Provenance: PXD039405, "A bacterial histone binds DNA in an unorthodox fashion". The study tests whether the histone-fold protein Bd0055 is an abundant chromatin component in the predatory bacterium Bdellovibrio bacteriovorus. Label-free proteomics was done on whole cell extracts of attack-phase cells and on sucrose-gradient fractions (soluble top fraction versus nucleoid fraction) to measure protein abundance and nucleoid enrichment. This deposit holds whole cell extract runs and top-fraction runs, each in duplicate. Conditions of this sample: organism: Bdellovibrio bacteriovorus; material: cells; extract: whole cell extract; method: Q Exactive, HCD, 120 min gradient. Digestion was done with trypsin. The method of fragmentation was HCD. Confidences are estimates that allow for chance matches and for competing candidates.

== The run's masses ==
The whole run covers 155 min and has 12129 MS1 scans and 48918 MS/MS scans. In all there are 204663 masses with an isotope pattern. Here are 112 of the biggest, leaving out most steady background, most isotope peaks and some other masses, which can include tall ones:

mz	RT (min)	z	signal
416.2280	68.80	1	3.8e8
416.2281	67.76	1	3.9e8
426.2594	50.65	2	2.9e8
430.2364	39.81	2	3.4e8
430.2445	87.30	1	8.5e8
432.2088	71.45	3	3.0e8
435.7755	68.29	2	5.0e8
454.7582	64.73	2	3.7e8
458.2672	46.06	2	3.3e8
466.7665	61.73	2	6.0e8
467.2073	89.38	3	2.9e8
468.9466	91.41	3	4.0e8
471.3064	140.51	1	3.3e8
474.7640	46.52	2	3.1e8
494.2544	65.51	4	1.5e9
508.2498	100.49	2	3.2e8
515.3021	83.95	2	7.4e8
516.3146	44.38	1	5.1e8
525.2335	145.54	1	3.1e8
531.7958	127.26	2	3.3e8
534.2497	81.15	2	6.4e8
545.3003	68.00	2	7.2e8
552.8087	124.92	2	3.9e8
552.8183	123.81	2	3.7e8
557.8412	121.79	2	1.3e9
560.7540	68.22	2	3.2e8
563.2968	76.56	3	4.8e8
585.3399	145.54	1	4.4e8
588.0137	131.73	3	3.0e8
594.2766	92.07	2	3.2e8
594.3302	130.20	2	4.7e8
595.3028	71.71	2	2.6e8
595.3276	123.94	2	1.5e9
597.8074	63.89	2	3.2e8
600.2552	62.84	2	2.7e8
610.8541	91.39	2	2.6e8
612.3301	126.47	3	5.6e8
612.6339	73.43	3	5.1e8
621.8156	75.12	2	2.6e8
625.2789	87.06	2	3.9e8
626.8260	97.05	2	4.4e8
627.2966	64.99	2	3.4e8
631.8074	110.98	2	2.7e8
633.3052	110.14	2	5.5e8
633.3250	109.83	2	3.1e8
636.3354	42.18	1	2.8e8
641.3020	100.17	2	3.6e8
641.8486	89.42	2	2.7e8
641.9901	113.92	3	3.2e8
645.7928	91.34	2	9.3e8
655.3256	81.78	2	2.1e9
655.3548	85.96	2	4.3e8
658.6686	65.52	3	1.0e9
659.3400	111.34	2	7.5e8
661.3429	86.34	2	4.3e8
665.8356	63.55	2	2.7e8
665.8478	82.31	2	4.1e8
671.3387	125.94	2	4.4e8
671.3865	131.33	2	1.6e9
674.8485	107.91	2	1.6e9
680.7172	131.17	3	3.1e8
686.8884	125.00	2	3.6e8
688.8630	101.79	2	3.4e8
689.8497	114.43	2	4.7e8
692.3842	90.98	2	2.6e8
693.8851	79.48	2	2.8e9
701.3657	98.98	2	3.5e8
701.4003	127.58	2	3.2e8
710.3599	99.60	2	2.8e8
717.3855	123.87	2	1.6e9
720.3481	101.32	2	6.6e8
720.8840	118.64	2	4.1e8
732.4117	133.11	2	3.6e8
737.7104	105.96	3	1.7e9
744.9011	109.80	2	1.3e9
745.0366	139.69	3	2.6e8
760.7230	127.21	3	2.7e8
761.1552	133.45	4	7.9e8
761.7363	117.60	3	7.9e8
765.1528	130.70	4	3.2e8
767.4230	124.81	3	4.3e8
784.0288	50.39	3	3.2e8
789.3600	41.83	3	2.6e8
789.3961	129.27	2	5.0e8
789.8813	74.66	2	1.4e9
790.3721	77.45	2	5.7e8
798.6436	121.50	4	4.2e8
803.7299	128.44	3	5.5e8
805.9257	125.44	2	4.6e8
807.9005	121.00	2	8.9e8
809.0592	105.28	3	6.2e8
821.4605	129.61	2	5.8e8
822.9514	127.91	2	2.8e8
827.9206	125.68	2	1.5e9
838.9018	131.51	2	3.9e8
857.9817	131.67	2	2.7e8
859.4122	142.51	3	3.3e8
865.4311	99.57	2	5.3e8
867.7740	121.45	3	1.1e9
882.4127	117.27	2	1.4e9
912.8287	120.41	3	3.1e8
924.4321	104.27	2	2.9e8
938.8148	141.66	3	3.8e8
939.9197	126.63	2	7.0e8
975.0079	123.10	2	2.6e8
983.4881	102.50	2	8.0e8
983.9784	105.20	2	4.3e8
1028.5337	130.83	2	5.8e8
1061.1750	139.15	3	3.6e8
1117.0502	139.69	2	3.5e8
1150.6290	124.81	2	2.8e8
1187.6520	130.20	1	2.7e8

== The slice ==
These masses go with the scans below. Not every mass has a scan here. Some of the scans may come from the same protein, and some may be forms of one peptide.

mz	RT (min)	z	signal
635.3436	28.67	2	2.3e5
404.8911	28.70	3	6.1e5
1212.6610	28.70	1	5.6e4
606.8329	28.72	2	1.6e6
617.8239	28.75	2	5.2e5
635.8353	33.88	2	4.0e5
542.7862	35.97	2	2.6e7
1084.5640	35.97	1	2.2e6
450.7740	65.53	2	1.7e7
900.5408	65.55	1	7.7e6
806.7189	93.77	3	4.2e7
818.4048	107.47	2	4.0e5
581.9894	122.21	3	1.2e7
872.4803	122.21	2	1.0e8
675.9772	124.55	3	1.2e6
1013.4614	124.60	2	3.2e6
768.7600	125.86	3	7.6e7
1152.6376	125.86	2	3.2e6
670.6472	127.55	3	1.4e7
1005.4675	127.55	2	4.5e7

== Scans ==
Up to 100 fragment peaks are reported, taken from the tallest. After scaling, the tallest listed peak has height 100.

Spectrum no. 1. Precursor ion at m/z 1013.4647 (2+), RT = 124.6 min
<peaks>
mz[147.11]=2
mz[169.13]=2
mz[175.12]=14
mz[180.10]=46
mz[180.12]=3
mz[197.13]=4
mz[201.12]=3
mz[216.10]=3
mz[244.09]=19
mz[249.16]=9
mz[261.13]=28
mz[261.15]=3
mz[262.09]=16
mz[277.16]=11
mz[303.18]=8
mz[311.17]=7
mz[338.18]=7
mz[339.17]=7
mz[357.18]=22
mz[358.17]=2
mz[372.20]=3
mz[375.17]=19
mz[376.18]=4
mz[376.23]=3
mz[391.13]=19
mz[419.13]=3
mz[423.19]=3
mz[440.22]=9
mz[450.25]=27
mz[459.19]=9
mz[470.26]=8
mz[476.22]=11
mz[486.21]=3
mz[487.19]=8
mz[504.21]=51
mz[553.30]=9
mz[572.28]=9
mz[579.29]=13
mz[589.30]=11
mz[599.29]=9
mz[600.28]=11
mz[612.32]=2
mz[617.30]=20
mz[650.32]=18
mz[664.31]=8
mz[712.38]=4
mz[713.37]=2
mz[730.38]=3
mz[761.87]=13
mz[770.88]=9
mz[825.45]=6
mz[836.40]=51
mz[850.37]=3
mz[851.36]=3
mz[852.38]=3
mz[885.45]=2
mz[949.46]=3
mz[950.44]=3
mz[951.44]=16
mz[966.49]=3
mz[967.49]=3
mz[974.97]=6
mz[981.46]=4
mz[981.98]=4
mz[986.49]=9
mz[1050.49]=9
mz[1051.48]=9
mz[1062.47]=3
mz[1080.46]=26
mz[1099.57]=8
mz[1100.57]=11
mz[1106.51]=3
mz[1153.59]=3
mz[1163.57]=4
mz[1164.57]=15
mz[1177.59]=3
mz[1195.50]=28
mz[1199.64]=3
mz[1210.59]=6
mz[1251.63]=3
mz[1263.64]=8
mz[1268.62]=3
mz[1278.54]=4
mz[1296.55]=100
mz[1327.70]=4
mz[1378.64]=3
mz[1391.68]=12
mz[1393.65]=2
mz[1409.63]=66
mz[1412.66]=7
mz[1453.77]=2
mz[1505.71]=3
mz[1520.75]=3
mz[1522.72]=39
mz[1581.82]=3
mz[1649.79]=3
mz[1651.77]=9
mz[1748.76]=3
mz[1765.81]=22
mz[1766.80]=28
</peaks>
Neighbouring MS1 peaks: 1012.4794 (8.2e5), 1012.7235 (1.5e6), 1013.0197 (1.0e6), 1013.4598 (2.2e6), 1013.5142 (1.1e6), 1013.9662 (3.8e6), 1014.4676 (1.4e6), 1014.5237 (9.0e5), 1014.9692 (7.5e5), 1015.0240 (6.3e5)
Fragment assignments: y1 +R = 175.12; y2 +Q = 303.18; y3 +F = 450.25; y4 +E = 579.29; y5 +A = 650.32; y6 +W = 836.40; y7 +D = 951.44; y8 +E = 1080.46; y9 +D = 1195.50; y10 +T = 1296.55; y11 +I = 1409.63; y12 +L = 1522.72; y12(2+) = 761.87; y13 +E = 1651.77; y14 +N = 1765.81; b2 +IM(+15.99) = 261.13; b3 +N = 375.17; b4 +E = 504.21; b5 +L = 617.30; b6 +I = 730.38; y8-H2O = 1062.47; y10-H2O = 1278.54; y12-NH3 = 1505.71; y14-NH3 = 1748.76; b2-CH4SO = 197.13; b3-CH4SO = 311.17; b4-CH4SO = 440.22; b4-H2O = 486.21; b4-NH3 = 487.19; b5-CH4SO = 553.30; b5-H2O = 599.29; b5-NH3 = 600.28; b6-H2O = 712.38; a4 = 476.22; a5 = 589.30; internal NE-CO = 216.10; internal NE = 244.09; internal M(+15.99)N = 262.09; internal NEL-H2O = 339.17; internal NEL = 357.18; internal M(+15.99)NE = 391.13; internal NELI = 470.26; y14 M+1 = 1766.80
Peptide candidates: {"IM(+15.99)NELITDEDWAEFQR": "confident, 99%"}
Protein: ATP synthase epsilon chain (atpC, Q6MGM8)
Likely also present: YLVEEGAVITVADIDM(+15.99)NR (2+), giving b2 = 277.16; b3 = 376.23; y5 = 664.31; y7 = 850.37; y9 = 1050.49; y10 = 1163.57

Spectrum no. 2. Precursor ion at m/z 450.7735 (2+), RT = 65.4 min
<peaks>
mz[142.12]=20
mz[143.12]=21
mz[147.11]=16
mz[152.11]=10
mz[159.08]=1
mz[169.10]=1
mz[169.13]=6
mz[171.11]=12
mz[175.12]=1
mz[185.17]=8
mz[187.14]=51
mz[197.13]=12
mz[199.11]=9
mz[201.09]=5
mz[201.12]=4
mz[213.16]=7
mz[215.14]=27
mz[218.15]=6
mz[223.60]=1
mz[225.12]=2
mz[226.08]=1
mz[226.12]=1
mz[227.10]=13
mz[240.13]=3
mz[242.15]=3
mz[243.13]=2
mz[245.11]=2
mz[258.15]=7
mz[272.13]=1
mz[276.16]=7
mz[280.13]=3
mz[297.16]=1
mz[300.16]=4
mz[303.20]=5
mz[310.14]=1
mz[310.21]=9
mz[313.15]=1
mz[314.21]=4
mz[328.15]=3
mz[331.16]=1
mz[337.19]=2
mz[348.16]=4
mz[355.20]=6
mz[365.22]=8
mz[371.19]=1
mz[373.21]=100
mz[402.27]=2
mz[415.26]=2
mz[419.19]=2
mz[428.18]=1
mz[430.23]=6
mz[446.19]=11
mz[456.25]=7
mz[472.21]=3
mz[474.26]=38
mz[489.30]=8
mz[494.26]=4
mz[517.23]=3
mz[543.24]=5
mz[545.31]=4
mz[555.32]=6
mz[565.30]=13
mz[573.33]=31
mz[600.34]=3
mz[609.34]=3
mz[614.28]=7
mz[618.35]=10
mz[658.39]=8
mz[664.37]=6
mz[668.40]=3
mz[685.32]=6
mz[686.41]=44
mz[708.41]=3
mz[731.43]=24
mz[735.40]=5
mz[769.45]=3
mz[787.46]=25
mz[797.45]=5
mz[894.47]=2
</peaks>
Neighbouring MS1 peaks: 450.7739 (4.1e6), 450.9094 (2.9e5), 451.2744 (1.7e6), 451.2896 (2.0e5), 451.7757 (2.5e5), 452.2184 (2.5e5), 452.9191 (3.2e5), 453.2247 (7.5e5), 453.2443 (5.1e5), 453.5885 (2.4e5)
Fragment assignments: y1 +K = 147.11; y2 +E = 276.16; y3 +P = 373.21; y4 +T = 474.26; y5 +V = 573.33; y6 +I = 686.41; y7 +T = 787.46; b2 +LT = 215.14; y2-H2O = 258.15; y3-H2O = 355.20; y4-H2O = 456.25; y5-H2O = 555.32; y6-H2O = 668.40; y7-H2O = 769.45; b2-H2O = 197.13; b3-H2O = 310.21; a2 = 187.14; internal TP-CO = 171.11; internal IV-CO = 185.17; internal TP = 199.11; internal VT = 201.12; internal IV = 213.16; internal PE = 227.10; internal TPE-H2O = 310.14; internal TIV = 314.21; internal TPE = 328.15; internal TIVT = 415.26
Peptide candidates: {"LTIVTPEK": "confident, 99%"}
Protein: ATP synthase epsilon chain (atpC, Q6MGM8)
Likely also present: SKDDPAAVAEFAK (3+), giving y2 = 218.15; b3 = 331.16; y3 = 365.22; b4 = 446.19; y4 = 494.26; b5 = 543.24; y5 = 565.30; b6 = 614.28; y6 = 664.37; b7 = 685.32; y7 = 735.40

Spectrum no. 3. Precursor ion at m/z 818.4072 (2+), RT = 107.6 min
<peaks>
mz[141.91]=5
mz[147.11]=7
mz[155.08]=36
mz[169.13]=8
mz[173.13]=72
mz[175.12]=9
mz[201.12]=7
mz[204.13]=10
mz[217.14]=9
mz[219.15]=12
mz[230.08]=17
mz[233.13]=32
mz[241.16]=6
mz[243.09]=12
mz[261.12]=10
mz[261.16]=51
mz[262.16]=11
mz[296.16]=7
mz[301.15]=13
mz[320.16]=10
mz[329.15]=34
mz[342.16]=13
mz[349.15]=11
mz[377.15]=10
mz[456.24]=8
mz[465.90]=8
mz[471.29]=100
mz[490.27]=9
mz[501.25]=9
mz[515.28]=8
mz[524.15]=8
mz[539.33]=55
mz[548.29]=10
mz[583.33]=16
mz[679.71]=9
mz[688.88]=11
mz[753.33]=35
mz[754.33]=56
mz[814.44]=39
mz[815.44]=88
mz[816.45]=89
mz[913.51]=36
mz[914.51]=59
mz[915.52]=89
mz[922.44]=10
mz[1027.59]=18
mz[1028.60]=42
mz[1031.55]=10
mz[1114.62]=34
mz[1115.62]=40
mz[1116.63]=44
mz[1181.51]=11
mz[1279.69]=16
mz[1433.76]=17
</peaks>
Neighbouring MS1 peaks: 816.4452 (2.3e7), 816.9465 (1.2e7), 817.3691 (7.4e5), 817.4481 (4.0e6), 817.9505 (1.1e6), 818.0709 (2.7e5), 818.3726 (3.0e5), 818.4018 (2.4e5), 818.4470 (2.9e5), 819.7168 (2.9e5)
Fragment assignments: none made
Peptide candidates: none found

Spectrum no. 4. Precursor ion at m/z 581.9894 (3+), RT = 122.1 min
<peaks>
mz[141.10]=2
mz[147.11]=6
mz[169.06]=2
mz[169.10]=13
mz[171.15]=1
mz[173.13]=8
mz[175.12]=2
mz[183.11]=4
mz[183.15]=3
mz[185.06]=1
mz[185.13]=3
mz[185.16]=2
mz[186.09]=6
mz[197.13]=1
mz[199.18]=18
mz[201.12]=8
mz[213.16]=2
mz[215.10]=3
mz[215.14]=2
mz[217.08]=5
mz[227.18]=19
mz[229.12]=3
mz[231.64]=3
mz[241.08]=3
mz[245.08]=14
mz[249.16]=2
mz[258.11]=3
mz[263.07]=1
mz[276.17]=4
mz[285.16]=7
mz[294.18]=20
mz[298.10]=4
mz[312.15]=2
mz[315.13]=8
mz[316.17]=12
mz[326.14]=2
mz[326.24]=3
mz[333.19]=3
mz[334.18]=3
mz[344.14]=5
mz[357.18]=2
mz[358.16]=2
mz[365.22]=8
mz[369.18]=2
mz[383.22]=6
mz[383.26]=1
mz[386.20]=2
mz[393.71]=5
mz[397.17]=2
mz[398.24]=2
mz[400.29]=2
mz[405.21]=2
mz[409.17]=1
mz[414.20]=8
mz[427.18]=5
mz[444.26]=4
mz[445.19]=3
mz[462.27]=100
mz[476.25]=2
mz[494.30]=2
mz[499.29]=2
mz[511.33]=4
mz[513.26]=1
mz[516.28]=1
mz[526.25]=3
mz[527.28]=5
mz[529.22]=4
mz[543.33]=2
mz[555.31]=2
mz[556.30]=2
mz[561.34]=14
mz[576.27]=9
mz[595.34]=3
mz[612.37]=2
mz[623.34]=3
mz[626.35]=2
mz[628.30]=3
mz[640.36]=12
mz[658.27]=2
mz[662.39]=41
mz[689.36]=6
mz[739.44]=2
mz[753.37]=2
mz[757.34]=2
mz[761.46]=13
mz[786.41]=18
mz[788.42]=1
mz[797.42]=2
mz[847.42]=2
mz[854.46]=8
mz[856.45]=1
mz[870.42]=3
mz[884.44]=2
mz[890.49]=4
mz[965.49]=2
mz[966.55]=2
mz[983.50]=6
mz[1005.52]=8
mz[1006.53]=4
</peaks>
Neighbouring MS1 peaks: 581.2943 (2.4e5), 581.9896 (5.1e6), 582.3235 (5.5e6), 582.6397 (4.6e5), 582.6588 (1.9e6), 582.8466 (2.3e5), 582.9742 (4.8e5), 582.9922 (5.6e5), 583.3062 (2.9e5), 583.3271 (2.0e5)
Fragment assignments: y1 +K = 147.11; y2 +F = 294.18; y3 +A = 365.22; y3(2+) = 183.11; y4 +P = 462.27; y4(2+) = 231.64; y5 +V = 561.34; y6 +T = 662.39; y7 +V = 761.46; y8 +E = 890.49; y9 +D = 1005.52; b2 +IL = 227.18; b3 +V = 326.24; b4 +G = 383.26; b5 +Q = 511.33; b6 +E = 640.36; b7 +V = 739.44; b8 +D = 854.46; b9 +E = 983.50; y2-H2O = 276.17; y4-H2O = 444.26; b5-NH3 = 494.30; b6-NH3 = 623.34; b9-H2O = 965.49; a2 = 199.18; a6 = 612.37; internal PA-CO = 141.10; internal PA = 169.10; internal VT-CO = 173.13; internal LV-CO = 185.16; internal GQ = 186.09; internal VP = 197.13; internal VT = 201.12; internal LV = 213.16; internal VD = 215.10; internal DE-CO = 217.08; internal EV = 229.12; internal DE = 245.08; internal QE = 258.11; internal VGQ = 285.16; internal GQE = 315.13; internal PAF = 316.17; internal EVD-H2O = 326.14; internal EVD = 344.14; internal QEV = 357.18; internal LVGQ = 398.24; internal VGQE = 414.20; internal DEVT = 445.19
Peptide candidates: {"ILVGQEVDEVTVPAFK": "confident, 99%"}
Protein: ATP synthase epsilon chain (atpC, Q6MGM8)

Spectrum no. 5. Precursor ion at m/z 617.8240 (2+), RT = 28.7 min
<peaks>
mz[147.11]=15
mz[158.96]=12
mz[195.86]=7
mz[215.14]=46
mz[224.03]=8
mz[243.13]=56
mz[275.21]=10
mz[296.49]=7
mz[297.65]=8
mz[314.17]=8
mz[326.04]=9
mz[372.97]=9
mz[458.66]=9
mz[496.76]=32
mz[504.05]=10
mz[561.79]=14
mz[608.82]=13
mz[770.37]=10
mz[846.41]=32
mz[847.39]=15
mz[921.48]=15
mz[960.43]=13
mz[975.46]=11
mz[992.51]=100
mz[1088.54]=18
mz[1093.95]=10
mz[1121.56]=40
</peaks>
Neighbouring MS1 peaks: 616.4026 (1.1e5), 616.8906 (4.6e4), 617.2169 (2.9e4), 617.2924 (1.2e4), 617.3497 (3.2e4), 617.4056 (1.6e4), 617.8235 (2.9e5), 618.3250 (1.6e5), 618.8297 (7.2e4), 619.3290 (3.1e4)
Fragment assignments: y1 +K = 147.11; y2 +K = 275.21; y8 = 921.48; y9 +A = 992.51; y9(2+) = 496.76; y10 +E = 1121.56; b2 +IE = 243.13; b3 +A = 314.17; b9 = 960.43; b10 +K = 1088.54; a2 = 215.14; prec-H2O(2+) = 608.82
Peptide candidates: {"IEAAEQQPAKK, carrying a sodium ion in place of a proton (+21.982 Da) at an undetermined site": "probable, 90%"}
Protein: ATP synthase epsilon chain (atpC, Q6MGM8)

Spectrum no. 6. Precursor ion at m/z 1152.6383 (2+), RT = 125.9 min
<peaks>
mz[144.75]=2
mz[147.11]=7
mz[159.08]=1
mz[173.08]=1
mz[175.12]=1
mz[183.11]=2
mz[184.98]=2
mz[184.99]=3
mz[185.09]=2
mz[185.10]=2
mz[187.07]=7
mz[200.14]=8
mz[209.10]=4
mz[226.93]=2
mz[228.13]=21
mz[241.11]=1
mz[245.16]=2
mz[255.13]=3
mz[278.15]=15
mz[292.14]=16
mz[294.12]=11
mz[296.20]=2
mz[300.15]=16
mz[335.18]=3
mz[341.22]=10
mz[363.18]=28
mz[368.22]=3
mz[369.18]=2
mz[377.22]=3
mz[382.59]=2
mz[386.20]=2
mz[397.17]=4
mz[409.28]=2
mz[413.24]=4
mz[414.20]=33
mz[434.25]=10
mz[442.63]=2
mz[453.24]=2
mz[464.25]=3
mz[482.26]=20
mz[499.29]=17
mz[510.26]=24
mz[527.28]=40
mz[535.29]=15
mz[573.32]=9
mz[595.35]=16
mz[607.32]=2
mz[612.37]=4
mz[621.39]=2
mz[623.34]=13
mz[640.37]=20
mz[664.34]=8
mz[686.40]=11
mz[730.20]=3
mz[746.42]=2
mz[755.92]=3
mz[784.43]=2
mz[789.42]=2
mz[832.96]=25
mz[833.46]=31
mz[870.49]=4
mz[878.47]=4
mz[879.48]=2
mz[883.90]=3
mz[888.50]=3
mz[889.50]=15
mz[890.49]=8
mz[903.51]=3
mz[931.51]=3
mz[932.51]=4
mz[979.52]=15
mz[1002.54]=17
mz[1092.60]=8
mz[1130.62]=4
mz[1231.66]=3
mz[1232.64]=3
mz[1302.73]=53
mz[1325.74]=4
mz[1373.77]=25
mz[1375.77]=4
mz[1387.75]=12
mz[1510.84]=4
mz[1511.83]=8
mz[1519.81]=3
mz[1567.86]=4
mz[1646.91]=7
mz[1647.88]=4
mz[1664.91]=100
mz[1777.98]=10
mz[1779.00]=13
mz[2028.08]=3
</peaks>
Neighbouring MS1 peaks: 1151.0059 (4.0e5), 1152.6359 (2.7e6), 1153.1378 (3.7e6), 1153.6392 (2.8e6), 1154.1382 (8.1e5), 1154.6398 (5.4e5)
Fragment assignments: y1 +K = 147.11; y2 +M = 278.15; y3 +V = 377.22; y4 +G = 434.25; y5 +T = 535.29; y6 +E = 664.34; y8 +TL = 878.47; y9 +T = 979.52; y10 +I = 1092.60; y12 +PL = 1302.73; y13 +A = 1373.77; y14 +H = 1510.84; y14(2+) = 755.92; y15 +G = 1567.86; y15(2+) = 784.43; y16 +P = 1664.91; y16(2+) = 832.96; y17 +L = 1777.98; y17(2+) = 889.50; b2 +GE = 187.07; b3 +L = 300.15; b4 +N = 414.20; b5 +I = 527.28; b6 +L = 640.37; b9 +PGH = 931.51; b10 +A = 1002.54; b13 +PLI = 1325.74; y16-H2O = 1646.91; y16-NH3 = 1647.88; b4-NH3 = 397.17; b5-NH3 = 510.26; b6-NH3 = 623.34; a2 = 159.08; a4 = 386.20; a5 = 499.29; internal LN-CO = 200.14; internal HA = 209.10; internal LN = 228.13; internal PGH = 292.14; internal LNI = 341.22; internal PGHA = 363.18; internal PGHAPL = 573.32; y16(2+) M+1 = 833.46
Peptide candidates: {"GELNILPGHAPLITTLETGVMK": "confident, 99%"}
Protein: ATP synthase epsilon chain (atpC, Q6MGM8)

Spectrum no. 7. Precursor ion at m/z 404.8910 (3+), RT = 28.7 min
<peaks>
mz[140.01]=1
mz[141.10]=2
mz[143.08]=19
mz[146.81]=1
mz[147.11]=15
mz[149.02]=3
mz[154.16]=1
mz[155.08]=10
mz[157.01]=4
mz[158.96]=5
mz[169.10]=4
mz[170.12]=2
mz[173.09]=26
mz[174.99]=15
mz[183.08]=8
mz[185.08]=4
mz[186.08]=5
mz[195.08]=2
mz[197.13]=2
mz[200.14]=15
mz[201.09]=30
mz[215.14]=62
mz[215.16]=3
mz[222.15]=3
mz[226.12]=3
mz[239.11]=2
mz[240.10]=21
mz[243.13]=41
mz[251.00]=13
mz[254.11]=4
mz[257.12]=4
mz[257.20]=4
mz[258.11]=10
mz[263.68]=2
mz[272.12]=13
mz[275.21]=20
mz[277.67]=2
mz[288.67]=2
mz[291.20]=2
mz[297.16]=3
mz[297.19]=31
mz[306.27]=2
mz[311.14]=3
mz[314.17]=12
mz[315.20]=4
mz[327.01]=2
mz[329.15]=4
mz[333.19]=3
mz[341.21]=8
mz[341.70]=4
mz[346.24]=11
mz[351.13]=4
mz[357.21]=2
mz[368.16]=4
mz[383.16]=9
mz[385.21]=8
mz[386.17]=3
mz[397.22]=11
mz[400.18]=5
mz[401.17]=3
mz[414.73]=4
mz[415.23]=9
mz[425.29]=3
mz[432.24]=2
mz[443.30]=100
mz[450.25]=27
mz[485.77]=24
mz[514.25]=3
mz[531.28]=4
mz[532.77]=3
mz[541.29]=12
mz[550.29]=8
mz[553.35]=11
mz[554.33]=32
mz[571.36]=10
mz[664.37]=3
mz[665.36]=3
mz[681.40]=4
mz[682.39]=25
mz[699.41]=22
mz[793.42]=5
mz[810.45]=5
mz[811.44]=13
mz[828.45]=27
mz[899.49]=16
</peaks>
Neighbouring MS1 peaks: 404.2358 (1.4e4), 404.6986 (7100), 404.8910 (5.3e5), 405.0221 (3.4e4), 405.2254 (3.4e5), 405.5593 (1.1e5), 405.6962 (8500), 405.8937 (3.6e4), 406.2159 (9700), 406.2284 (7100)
Against scan 5, this peptide measures about 21.98 Da lighter. Recurring here: that scan's b2, b3, y1 and y2. Shifted by that mass, divided by the ion's charge: scan 5's y8 to 899.49, y9(2+) to 485.77.
Fragment assignments: y1 +K = 147.11; y2 +K = 275.21; y3 +A = 346.24; y4 +P = 443.30; y4(2+) = 222.15; y5 +Q = 571.36; y6 +Q = 699.41; y7 +E = 828.45; y7(2+) = 414.73; y8 +A = 899.49; y8(2+) = 450.25; y9(2+) +A = 485.77; y10(2+) +E = 550.29; b2 +IE = 243.13; b3 +A = 314.17; b4 +A = 385.21; b5 +E = 514.25; y2-H2O = 257.20; y4-H2O = 425.29; y5-NH3 = 554.33; y5-NH3(2+) = 277.67; y6-NH3 = 682.39; y6-NH3(2+) = 341.70; y7-H2O = 810.45; y7-NH3 = 811.44; y10-H2O(2+) = 541.29; a2 = 215.14; a4 = 357.21; internal PA-CO = 141.10; internal AA = 143.08; internal PA = 169.10; internal EA-CO = 173.09; internal EA-H2O = 183.08; internal AK = 200.14; internal EA = 201.09; internal QP = 226.12; internal EQ-H2O = 240.10; internal EAA-H2O = 254.11; internal QQ = 257.12; internal EQ = 258.11; internal EAA = 272.12; internal PAK = 297.19; internal AEQ-H2O = 311.14; internal AEQ = 329.15; internal EQQ-H2O = 368.16; internal EQQ = 386.17; internal AAEQ = 400.18; internal EAAE = 401.17
Peptide candidates: {"IEAAEQQPAKK": "confident, 99%"}
Protein: ATP synthase epsilon chain (atpC, Q6MGM8)

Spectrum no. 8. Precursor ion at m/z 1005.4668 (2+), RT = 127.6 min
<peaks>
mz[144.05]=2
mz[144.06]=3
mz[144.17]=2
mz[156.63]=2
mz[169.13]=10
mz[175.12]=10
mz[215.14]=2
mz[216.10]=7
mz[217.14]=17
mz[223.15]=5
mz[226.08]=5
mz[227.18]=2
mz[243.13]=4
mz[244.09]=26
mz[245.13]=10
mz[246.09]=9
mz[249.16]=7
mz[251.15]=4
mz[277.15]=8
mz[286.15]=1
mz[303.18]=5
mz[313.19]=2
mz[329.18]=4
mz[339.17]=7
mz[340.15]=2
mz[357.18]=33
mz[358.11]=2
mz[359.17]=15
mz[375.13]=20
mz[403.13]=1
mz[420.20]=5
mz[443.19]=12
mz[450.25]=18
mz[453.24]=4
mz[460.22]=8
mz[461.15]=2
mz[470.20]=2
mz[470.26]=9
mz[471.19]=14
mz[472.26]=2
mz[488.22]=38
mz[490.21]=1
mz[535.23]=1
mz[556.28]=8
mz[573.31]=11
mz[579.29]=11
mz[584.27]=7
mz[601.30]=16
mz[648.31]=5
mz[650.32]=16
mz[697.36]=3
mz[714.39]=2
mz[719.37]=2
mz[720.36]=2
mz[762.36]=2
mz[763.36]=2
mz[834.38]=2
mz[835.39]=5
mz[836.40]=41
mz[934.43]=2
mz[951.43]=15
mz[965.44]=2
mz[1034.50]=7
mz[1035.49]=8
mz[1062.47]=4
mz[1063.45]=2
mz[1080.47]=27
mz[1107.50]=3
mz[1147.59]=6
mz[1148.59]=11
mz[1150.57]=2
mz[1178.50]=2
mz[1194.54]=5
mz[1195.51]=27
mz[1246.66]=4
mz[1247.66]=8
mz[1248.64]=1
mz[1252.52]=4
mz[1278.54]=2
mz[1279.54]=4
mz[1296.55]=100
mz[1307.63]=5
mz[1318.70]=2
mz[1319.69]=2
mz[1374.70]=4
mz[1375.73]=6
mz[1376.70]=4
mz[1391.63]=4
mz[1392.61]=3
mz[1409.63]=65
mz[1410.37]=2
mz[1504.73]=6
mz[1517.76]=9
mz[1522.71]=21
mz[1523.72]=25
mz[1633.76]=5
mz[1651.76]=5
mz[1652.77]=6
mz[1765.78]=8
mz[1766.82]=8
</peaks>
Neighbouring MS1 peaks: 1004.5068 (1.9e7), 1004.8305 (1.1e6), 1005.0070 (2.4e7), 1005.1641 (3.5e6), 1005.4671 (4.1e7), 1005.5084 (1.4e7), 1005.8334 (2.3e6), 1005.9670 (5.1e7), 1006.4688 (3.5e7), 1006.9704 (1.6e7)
Compared with scan 1, this peptide measures about 16.00 Da lighter. Recurring here: scan 1's y6, y7, y8, y9, y10, y11, y12 and y13. Moved by the same mass: that scan's b2 to 245.13, b3 to 359.17, b4 to 488.22, b5 to 601.30, b6 to 714.39.
Fragment assignments: y1 +R = 175.12; y2 +Q = 303.18; y3 +F = 450.25; y4 +E = 579.29; y5 +A = 650.32; y6 +W = 836.40; y7 +D = 951.43; y8 +E = 1080.47; y9 +D = 1195.51; y10 +T = 1296.55; y11 +I = 1409.63; y12 +L = 1522.71; y13 +E = 1651.76; b2 +IM = 245.13; b3 +N = 359.17; b4 +E = 488.22; b5 +L = 601.30; b6 +I = 714.39; y2-NH3 = 286.15; y8-H2O = 1062.47; y8-NH3 = 1063.45; y10-H2O = 1278.54; y11-H2O = 1391.63; y11-NH3 = 1392.61; y13-H2O = 1633.76; b4-H2O = 470.20; b4-NH3 = 471.19; b5-NH3 = 584.27; b6-NH3 = 697.36; a2 = 217.14; a4 = 460.22; a5 = 573.31; internal IT = 215.14; internal NE-CO = 216.10; internal NE-H2O = 226.08; internal LI = 227.18; internal EL = 243.13; internal NE = 244.09; internal MN = 246.09; internal NEL-H2O = 339.17; internal NEL = 357.18; internal MNE = 375.13; internal TDED = 461.15; internal NELI = 470.26; y12 M+1 = 1523.72; y13 M+1 = 1652.77
Peptide candidates: {"IMNELITDEDWAEFQR": "confident, 99%"}
Protein: ATP synthase epsilon chain (atpC, Q6MGM8)
Likely also present: YLVEEGAVITVADIDMNR (2+), giving b2 = 277.15; y3 = 420.20; y4 = 535.23; y5 = 648.31; b7 = 762.36; y9 = 1034.50; y13 = 1374.70

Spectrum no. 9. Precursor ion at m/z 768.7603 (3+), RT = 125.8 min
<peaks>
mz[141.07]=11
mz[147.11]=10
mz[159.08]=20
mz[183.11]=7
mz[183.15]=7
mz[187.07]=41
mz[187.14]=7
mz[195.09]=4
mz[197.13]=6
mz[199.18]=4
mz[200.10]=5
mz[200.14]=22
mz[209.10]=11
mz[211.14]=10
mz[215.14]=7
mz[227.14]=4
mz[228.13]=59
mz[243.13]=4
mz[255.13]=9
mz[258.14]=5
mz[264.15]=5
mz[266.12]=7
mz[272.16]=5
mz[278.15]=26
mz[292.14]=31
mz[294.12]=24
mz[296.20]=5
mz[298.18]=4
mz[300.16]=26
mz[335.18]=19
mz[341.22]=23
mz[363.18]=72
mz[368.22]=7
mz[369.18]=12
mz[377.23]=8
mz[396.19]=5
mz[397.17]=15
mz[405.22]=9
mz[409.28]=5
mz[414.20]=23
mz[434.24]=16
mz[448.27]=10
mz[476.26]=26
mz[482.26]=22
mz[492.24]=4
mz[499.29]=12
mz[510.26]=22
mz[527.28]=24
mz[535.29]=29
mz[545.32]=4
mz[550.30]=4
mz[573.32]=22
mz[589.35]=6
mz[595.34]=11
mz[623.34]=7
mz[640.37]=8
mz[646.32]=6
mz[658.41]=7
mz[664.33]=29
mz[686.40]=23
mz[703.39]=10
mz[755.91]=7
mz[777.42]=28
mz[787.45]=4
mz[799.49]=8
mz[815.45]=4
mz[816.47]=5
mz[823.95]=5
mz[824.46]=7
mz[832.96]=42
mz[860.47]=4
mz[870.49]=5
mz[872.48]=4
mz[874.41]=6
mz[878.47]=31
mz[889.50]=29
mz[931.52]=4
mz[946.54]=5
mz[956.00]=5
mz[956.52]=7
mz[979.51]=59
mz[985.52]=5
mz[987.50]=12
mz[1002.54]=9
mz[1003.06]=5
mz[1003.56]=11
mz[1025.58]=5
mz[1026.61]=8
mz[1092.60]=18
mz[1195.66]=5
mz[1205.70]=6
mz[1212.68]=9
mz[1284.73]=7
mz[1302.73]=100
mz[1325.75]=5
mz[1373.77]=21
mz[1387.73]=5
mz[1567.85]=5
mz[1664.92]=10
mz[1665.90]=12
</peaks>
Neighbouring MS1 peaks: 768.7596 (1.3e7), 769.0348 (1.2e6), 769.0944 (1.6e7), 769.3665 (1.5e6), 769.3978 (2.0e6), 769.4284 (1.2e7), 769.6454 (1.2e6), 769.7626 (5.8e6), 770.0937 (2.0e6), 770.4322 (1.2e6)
Same neutral mass as scan 6, in a different charge state and at about the same time. The peaks in common include that scan's y10, y12, y13, y14(2+), y15, y16, y16(2+) and y17(2+).
Fragment assignments: y1 +K = 147.11; y2 +M = 278.15; y3 +V = 377.23; y4 +G = 434.24; y5 +T = 535.29; y6 +E = 664.33; y7 +L = 777.42; y8 +T = 878.47; y9 +T = 979.51; y10 +I = 1092.60; y12 +PL = 1302.73; y13 +A = 1373.77; y14(2+) +H = 755.91; y15 +G = 1567.85; y16 +P = 1664.92; y16(2+) = 832.96; y17(2+) +L = 889.50; y19(2+) +NI = 1003.06; b2 +GE = 187.07; b3 +L = 300.16; b4 +N = 414.20; b5 +I = 527.28; b6 +L = 640.37; b10 = 1002.54; b11(2+) +P = 550.30; b12 +L = 1212.68; b13 +I = 1325.75; y6-H2O = 646.32; y12-H2O = 1284.73; y16-H2O(2+) = 823.95; b4-H2O = 396.19; b4-NH3 = 397.17; b5-NH3 = 510.26; b6-NH3 = 623.34; b10-NH3 = 985.52; a2 = 159.08; a3 = 272.16; a5 = 499.29; internal LP-CO = 183.15; internal IT-CO = 187.14; internal GH = 195.09; internal IT-H2O = 197.13; internal LN-CO = 200.14; internal HA = 209.10; internal LP = 211.14; internal IT = 215.14; internal LN = 228.13; internal EL = 243.13; internal TGV = 258.14; internal GHA = 266.12; internal PGH = 292.14; internal LNI = 341.22; internal PGHA = 363.18; internal LPGH = 405.22; internal PGHAPL = 573.32; y16-H2O(2+) M+1 = 824.46; y19(2+) M+1 = 1003.56
Peptide candidates: {"GELNILPGHAPLITTLETGVMK": "confident, 99%"}
Protein: ATP synthase epsilon chain (atpC, Q6MGM8)

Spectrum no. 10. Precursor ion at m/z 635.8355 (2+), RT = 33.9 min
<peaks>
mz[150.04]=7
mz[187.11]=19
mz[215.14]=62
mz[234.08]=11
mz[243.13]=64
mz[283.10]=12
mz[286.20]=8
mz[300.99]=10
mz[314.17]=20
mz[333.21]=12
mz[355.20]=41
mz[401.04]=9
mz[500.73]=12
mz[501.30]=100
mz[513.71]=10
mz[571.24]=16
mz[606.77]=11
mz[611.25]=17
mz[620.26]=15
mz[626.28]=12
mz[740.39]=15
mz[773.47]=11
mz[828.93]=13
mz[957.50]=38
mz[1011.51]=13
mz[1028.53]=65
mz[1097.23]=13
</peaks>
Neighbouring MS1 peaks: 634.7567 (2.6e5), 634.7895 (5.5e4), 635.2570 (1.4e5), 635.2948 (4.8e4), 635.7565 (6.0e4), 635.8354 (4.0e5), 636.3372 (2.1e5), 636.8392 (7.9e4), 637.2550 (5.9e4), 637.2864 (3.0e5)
Fragment assignments: y2 +K(+58.01)K = 333.21; y4 +PA = 501.30; y8 = 957.50; y9 +A = 1028.53; b2 +IE = 243.13; b3 +A = 314.17; y6-NH3 = 740.39; y9-NH3 = 1011.51; a2 = 215.14; internal PAK(+58.01) = 355.20
Peptide candidates: {"IEAAEQQPAK(+58.01)K": "unlikely, 25%", "IEAAEQQPAKK(+58.01)": "unlikely, 15%"}
Protein: ATP synthase epsilon chain (atpC, Q6MGM8), if the peptide is right

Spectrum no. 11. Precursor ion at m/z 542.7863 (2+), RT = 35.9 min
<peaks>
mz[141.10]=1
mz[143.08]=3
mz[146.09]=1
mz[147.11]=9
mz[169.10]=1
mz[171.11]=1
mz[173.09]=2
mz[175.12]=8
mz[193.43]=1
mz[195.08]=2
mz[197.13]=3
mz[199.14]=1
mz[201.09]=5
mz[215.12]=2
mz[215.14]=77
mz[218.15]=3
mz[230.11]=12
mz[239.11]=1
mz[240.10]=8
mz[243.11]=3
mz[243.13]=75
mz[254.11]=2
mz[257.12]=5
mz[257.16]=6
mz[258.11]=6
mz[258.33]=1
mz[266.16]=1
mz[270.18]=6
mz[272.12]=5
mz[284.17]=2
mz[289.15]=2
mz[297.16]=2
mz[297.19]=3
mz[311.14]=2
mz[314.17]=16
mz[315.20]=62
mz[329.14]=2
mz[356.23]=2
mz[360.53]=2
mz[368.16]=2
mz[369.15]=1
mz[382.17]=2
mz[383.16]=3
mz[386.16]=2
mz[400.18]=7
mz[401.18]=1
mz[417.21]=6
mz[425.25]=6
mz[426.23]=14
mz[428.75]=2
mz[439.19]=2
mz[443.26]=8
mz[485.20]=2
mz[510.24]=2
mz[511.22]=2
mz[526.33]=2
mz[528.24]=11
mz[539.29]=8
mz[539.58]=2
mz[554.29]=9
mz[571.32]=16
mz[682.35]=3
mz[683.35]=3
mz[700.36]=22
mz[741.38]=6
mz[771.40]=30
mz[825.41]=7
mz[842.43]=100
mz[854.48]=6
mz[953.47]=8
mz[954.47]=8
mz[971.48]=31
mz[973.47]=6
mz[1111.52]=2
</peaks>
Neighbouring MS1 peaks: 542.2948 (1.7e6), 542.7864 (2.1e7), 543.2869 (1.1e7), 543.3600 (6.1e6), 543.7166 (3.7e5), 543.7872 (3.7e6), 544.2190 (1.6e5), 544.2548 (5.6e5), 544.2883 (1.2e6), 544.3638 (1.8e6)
Against scan 7, this peptide measures about 128.09 Da lighter. Shared peaks include that scan's b2, b3 and y1. Moved by the same mass: that scan's y3 to 218.15 (y2 here), y4 to 315.20 (y3 here), y5 to 443.26 (y4 here), y6 to 571.32 (y5 here), y7 to 700.36 (y6 here).
Fragment assignments: y1 +K = 147.11; y2 +A = 218.15; y3 +P = 315.20; y4 +Q = 443.26; y5 +Q = 571.32; y6 +E = 700.36; y7 +A = 771.40; y8 +A = 842.43; y9 +E = 971.48; b2 +IE = 243.13; b3 +A = 314.17; y3-H2O = 297.19; y4-H2O = 425.25; y4-NH3 = 426.23; y5-NH3 = 554.29; y6-H2O = 682.35; y8-NH3 = 825.41; y9-H2O = 953.47; a2 = 215.14; internal PA-CO = 141.10; internal AA = 143.08; internal PA = 169.10; internal EA-CO = 173.09; internal EA = 201.09; internal EQ-CO = 230.11; internal EQ-H2O = 240.10; internal EAA-H2O = 254.11; internal QQ = 257.12; internal EQ = 258.11; internal EAA = 272.12; internal QPA = 297.16; internal AEQ-H2O = 311.14; internal AEQ = 329.14; internal EQQ = 386.16; internal AAEQ = 400.18; y9-H2O M+1 = 954.47
Peptide candidates: {"IEAAEQQPAK": "confident, 99%"}
Protein: ATP synthase epsilon chain (atpC, Q6MGM8)

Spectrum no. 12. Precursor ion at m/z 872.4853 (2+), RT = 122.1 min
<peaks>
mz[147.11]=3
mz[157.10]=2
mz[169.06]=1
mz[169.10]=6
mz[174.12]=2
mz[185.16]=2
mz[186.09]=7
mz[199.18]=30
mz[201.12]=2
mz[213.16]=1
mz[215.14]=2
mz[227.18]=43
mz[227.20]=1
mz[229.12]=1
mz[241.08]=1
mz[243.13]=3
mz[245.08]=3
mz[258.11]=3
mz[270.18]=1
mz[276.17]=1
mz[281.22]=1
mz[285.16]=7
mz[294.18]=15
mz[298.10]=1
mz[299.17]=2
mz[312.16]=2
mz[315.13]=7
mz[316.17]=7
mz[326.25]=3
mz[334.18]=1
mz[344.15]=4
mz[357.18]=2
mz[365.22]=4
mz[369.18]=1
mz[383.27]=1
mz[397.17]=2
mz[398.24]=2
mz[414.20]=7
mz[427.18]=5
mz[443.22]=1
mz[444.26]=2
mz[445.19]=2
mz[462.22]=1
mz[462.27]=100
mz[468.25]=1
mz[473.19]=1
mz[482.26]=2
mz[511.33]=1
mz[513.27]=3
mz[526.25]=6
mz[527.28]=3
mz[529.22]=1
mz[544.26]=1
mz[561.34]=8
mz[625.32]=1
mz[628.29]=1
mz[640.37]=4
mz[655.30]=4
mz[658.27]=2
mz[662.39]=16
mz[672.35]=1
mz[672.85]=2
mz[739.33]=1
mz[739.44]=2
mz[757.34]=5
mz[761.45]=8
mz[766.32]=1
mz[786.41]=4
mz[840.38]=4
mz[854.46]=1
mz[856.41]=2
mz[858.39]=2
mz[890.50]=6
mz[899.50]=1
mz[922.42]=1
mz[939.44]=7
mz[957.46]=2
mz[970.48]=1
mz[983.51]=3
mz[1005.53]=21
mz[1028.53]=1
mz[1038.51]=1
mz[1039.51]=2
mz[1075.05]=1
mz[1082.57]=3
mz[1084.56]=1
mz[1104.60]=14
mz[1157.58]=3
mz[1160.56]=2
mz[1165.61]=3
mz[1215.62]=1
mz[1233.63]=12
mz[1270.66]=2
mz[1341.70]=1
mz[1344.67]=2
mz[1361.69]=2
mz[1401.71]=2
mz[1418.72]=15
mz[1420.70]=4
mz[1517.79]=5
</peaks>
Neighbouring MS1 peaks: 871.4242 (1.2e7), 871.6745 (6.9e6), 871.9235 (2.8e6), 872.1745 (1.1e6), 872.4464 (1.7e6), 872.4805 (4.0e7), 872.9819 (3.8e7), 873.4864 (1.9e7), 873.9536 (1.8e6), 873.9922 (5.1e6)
The same neutral mass as scan 4, at another charge and at about the same time. The peaks in common include that scan's y2, y3, y4, y5, y6, y7, y8 and y9.
Fragment assignments: y1 +K = 147.11; y2 +F = 294.18; y3 +A = 365.22; y4 +P = 462.27; y5 +V = 561.34; y6 +T = 662.39; y7 +V = 761.45; y8 +E = 890.50; y9 +D = 1005.53; y10 +V = 1104.60; y11 +E = 1233.63; y12 +Q = 1361.69; y13 +G = 1418.72; y14 +V = 1517.79; b2 +IL = 227.18; b3 +V = 326.25; b4 +G = 383.27; b5 +Q = 511.33; b6 +E = 640.37; b7 +V = 739.44; b8 +D = 854.46; b9 +E = 983.51; b10 +V = 1082.57; y2-H2O = 276.17; y4-H2O = 444.26; y11-H2O = 1215.62; y12-NH3 = 1344.67; y12-H2O(2+) = 672.35; y12-NH3(2+) = 672.85; b11-H2O = 1165.61; a2 = 199.18; internal VG = 157.10; internal PA = 169.10; internal LV-CO = 185.16; internal GQ = 186.09; internal VT = 201.12; internal LV = 213.16; internal EV = 229.12; internal DE = 245.08; internal QE = 258.11; internal LVG = 270.18; internal VGQ = 285.16; internal GQE = 315.13; internal PAF = 316.17; internal EVD = 344.15; internal QEV = 357.18; internal LVGQ = 398.24; internal VGQE = 414.20; internal VDEV = 443.22; internal DEVT = 445.19; internal EVDE = 473.19
Peptide candidates: {"ILVGQEVDEVTVPAFK": "probable, 90%"}
Protein: ATP synthase epsilon chain (atpC, Q6MGM8)

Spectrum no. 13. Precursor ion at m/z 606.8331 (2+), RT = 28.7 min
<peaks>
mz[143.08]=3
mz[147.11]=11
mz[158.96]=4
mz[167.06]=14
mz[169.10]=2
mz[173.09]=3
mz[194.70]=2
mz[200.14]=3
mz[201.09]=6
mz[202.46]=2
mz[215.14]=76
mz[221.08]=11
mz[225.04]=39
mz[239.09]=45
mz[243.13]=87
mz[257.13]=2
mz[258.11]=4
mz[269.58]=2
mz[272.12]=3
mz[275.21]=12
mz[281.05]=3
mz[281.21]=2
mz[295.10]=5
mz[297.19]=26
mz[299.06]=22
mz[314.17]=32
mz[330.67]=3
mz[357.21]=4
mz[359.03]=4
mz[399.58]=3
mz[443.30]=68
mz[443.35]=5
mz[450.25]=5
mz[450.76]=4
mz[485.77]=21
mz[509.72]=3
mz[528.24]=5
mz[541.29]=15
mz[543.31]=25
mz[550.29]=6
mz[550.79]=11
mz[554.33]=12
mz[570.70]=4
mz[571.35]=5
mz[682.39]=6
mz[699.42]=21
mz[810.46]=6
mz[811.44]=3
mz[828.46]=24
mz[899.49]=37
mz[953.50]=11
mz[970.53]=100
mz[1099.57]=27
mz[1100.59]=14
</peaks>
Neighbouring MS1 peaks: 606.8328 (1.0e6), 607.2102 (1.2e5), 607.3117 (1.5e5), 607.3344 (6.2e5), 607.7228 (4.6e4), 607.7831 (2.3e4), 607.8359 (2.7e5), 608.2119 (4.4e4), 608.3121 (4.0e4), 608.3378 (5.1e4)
The same neutral mass as scan 7, at another charge and at about the same time. Recurring here: that scan's y4, y5, y6, y7, y8, y8(2+), y9(2+) and y10(2+).
Fragment assignments: y1 +K = 147.11; y2 +K = 275.21; y4 +PA = 443.30; y5 +Q = 571.35; y6 +Q = 699.42; y7 +E = 828.46; y8 +A = 899.49; y8(2+) = 450.25; y9 +A = 970.53; y9(2+) = 485.77; y10 +E = 1099.57; y10(2+) = 550.29; b2 +IE = 243.13; b3 +A = 314.17; y5-NH3 = 554.33; y6-NH3 = 682.39; y9-NH3 = 953.50; y10-H2O(2+) = 541.29; a2 = 215.14; internal AA = 143.08; internal PA = 169.10; internal EA-CO = 173.09; internal AK = 200.14; internal EA = 201.09; internal QQ = 257.13; internal EQ = 258.11; internal EAA = 272.12; internal PAK = 297.19
Peptide candidates: {"IEAAEQQPAKK": "confident, 99%"}
Protein: ATP synthase epsilon chain (atpC, Q6MGM8)

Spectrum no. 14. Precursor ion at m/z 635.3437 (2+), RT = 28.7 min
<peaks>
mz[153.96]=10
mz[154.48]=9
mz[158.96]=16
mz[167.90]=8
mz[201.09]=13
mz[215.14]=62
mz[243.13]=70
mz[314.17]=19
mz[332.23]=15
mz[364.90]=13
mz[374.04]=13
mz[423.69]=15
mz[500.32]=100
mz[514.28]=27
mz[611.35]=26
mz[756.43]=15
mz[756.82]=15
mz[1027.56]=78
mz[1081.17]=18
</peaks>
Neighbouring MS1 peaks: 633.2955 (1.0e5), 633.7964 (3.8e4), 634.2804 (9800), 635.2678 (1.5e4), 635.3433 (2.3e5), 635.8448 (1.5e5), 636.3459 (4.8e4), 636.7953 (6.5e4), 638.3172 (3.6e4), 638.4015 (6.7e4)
Against scan 13, the neutral mass is about 57.02 Da heavier. The peaks in common include that scan's b2 and b3. Moved by the same mass, divided by the ion's charge: scan 13's y2 to 332.23, y4 to 500.32, y6 to 756.43, y9 to 1027.56, y9(2+) to 514.28.
Fragment assignments: y2 +K(+57.02)K = 332.23; y4 +PA = 500.32; y6 +QQ = 756.43; y9 +AAE = 1027.56; y9(2+) = 514.28; b2 +IE = 243.13; b3 +A = 314.17; y5-NH3 = 611.35; a2 = 215.14; internal EA = 201.09
Peptide candidates: {"IEAAEQQPAK(+57.02)K": "likely, 70%"}
Protein: ATP synthase epsilon chain (atpC, Q6MGM8), if the peptide is right

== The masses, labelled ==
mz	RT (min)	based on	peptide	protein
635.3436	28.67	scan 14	IEAAEQQPAK(+57.02)K (uncertain)	atpC, if the peptide is right
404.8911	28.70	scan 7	IEAAEQQPAKK	atpC
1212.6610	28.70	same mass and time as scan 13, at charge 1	IEAAEQQPAKK	atpC
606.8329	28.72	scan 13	IEAAEQQPAKK	atpC
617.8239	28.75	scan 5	IEAAEQQPAKK plus a sodium ion in place of a proton (+21.982 Da), site not determined	atpC
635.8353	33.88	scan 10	IEAAEQQPAK(+58.01)K (only a guess)	atpC, if the peptide is right
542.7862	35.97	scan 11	IEAAEQQPAK	atpC
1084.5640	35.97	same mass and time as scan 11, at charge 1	IEAAEQQPAK	atpC
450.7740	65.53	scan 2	LTIVTPEK	atpC
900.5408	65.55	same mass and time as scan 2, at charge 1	LTIVTPEK	atpC
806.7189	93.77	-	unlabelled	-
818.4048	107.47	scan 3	unlabelled	-
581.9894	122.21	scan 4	ILVGQEVDEVTVPAFK	atpC
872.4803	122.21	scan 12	ILVGQEVDEVTVPAFK	atpC
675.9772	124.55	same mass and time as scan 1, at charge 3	IM(+15.99)NELITDEDWAEFQR	atpC
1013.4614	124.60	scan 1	IM(+15.99)NELITDEDWAEFQR	atpC
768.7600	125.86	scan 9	GELNILPGHAPLITTLETGVMK	atpC
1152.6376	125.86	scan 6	GELNILPGHAPLITTLETGVMK	atpC
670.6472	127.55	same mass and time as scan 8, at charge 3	IMNELITDEDWAEFQR	atpC
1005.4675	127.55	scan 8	IMNELITDEDWAEFQR	atpC

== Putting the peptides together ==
- Scans 1, 2, 4, 5, 6, 7, 8, 9, 11, 12 and 13: 6 peptides of ATP synthase epsilon chain (atpC, Q6MGM8). These scans cover residues 5-12, 14-51, 106-121 and 130-140 of its 140 residues. Scans 10 and 14 may belong here too.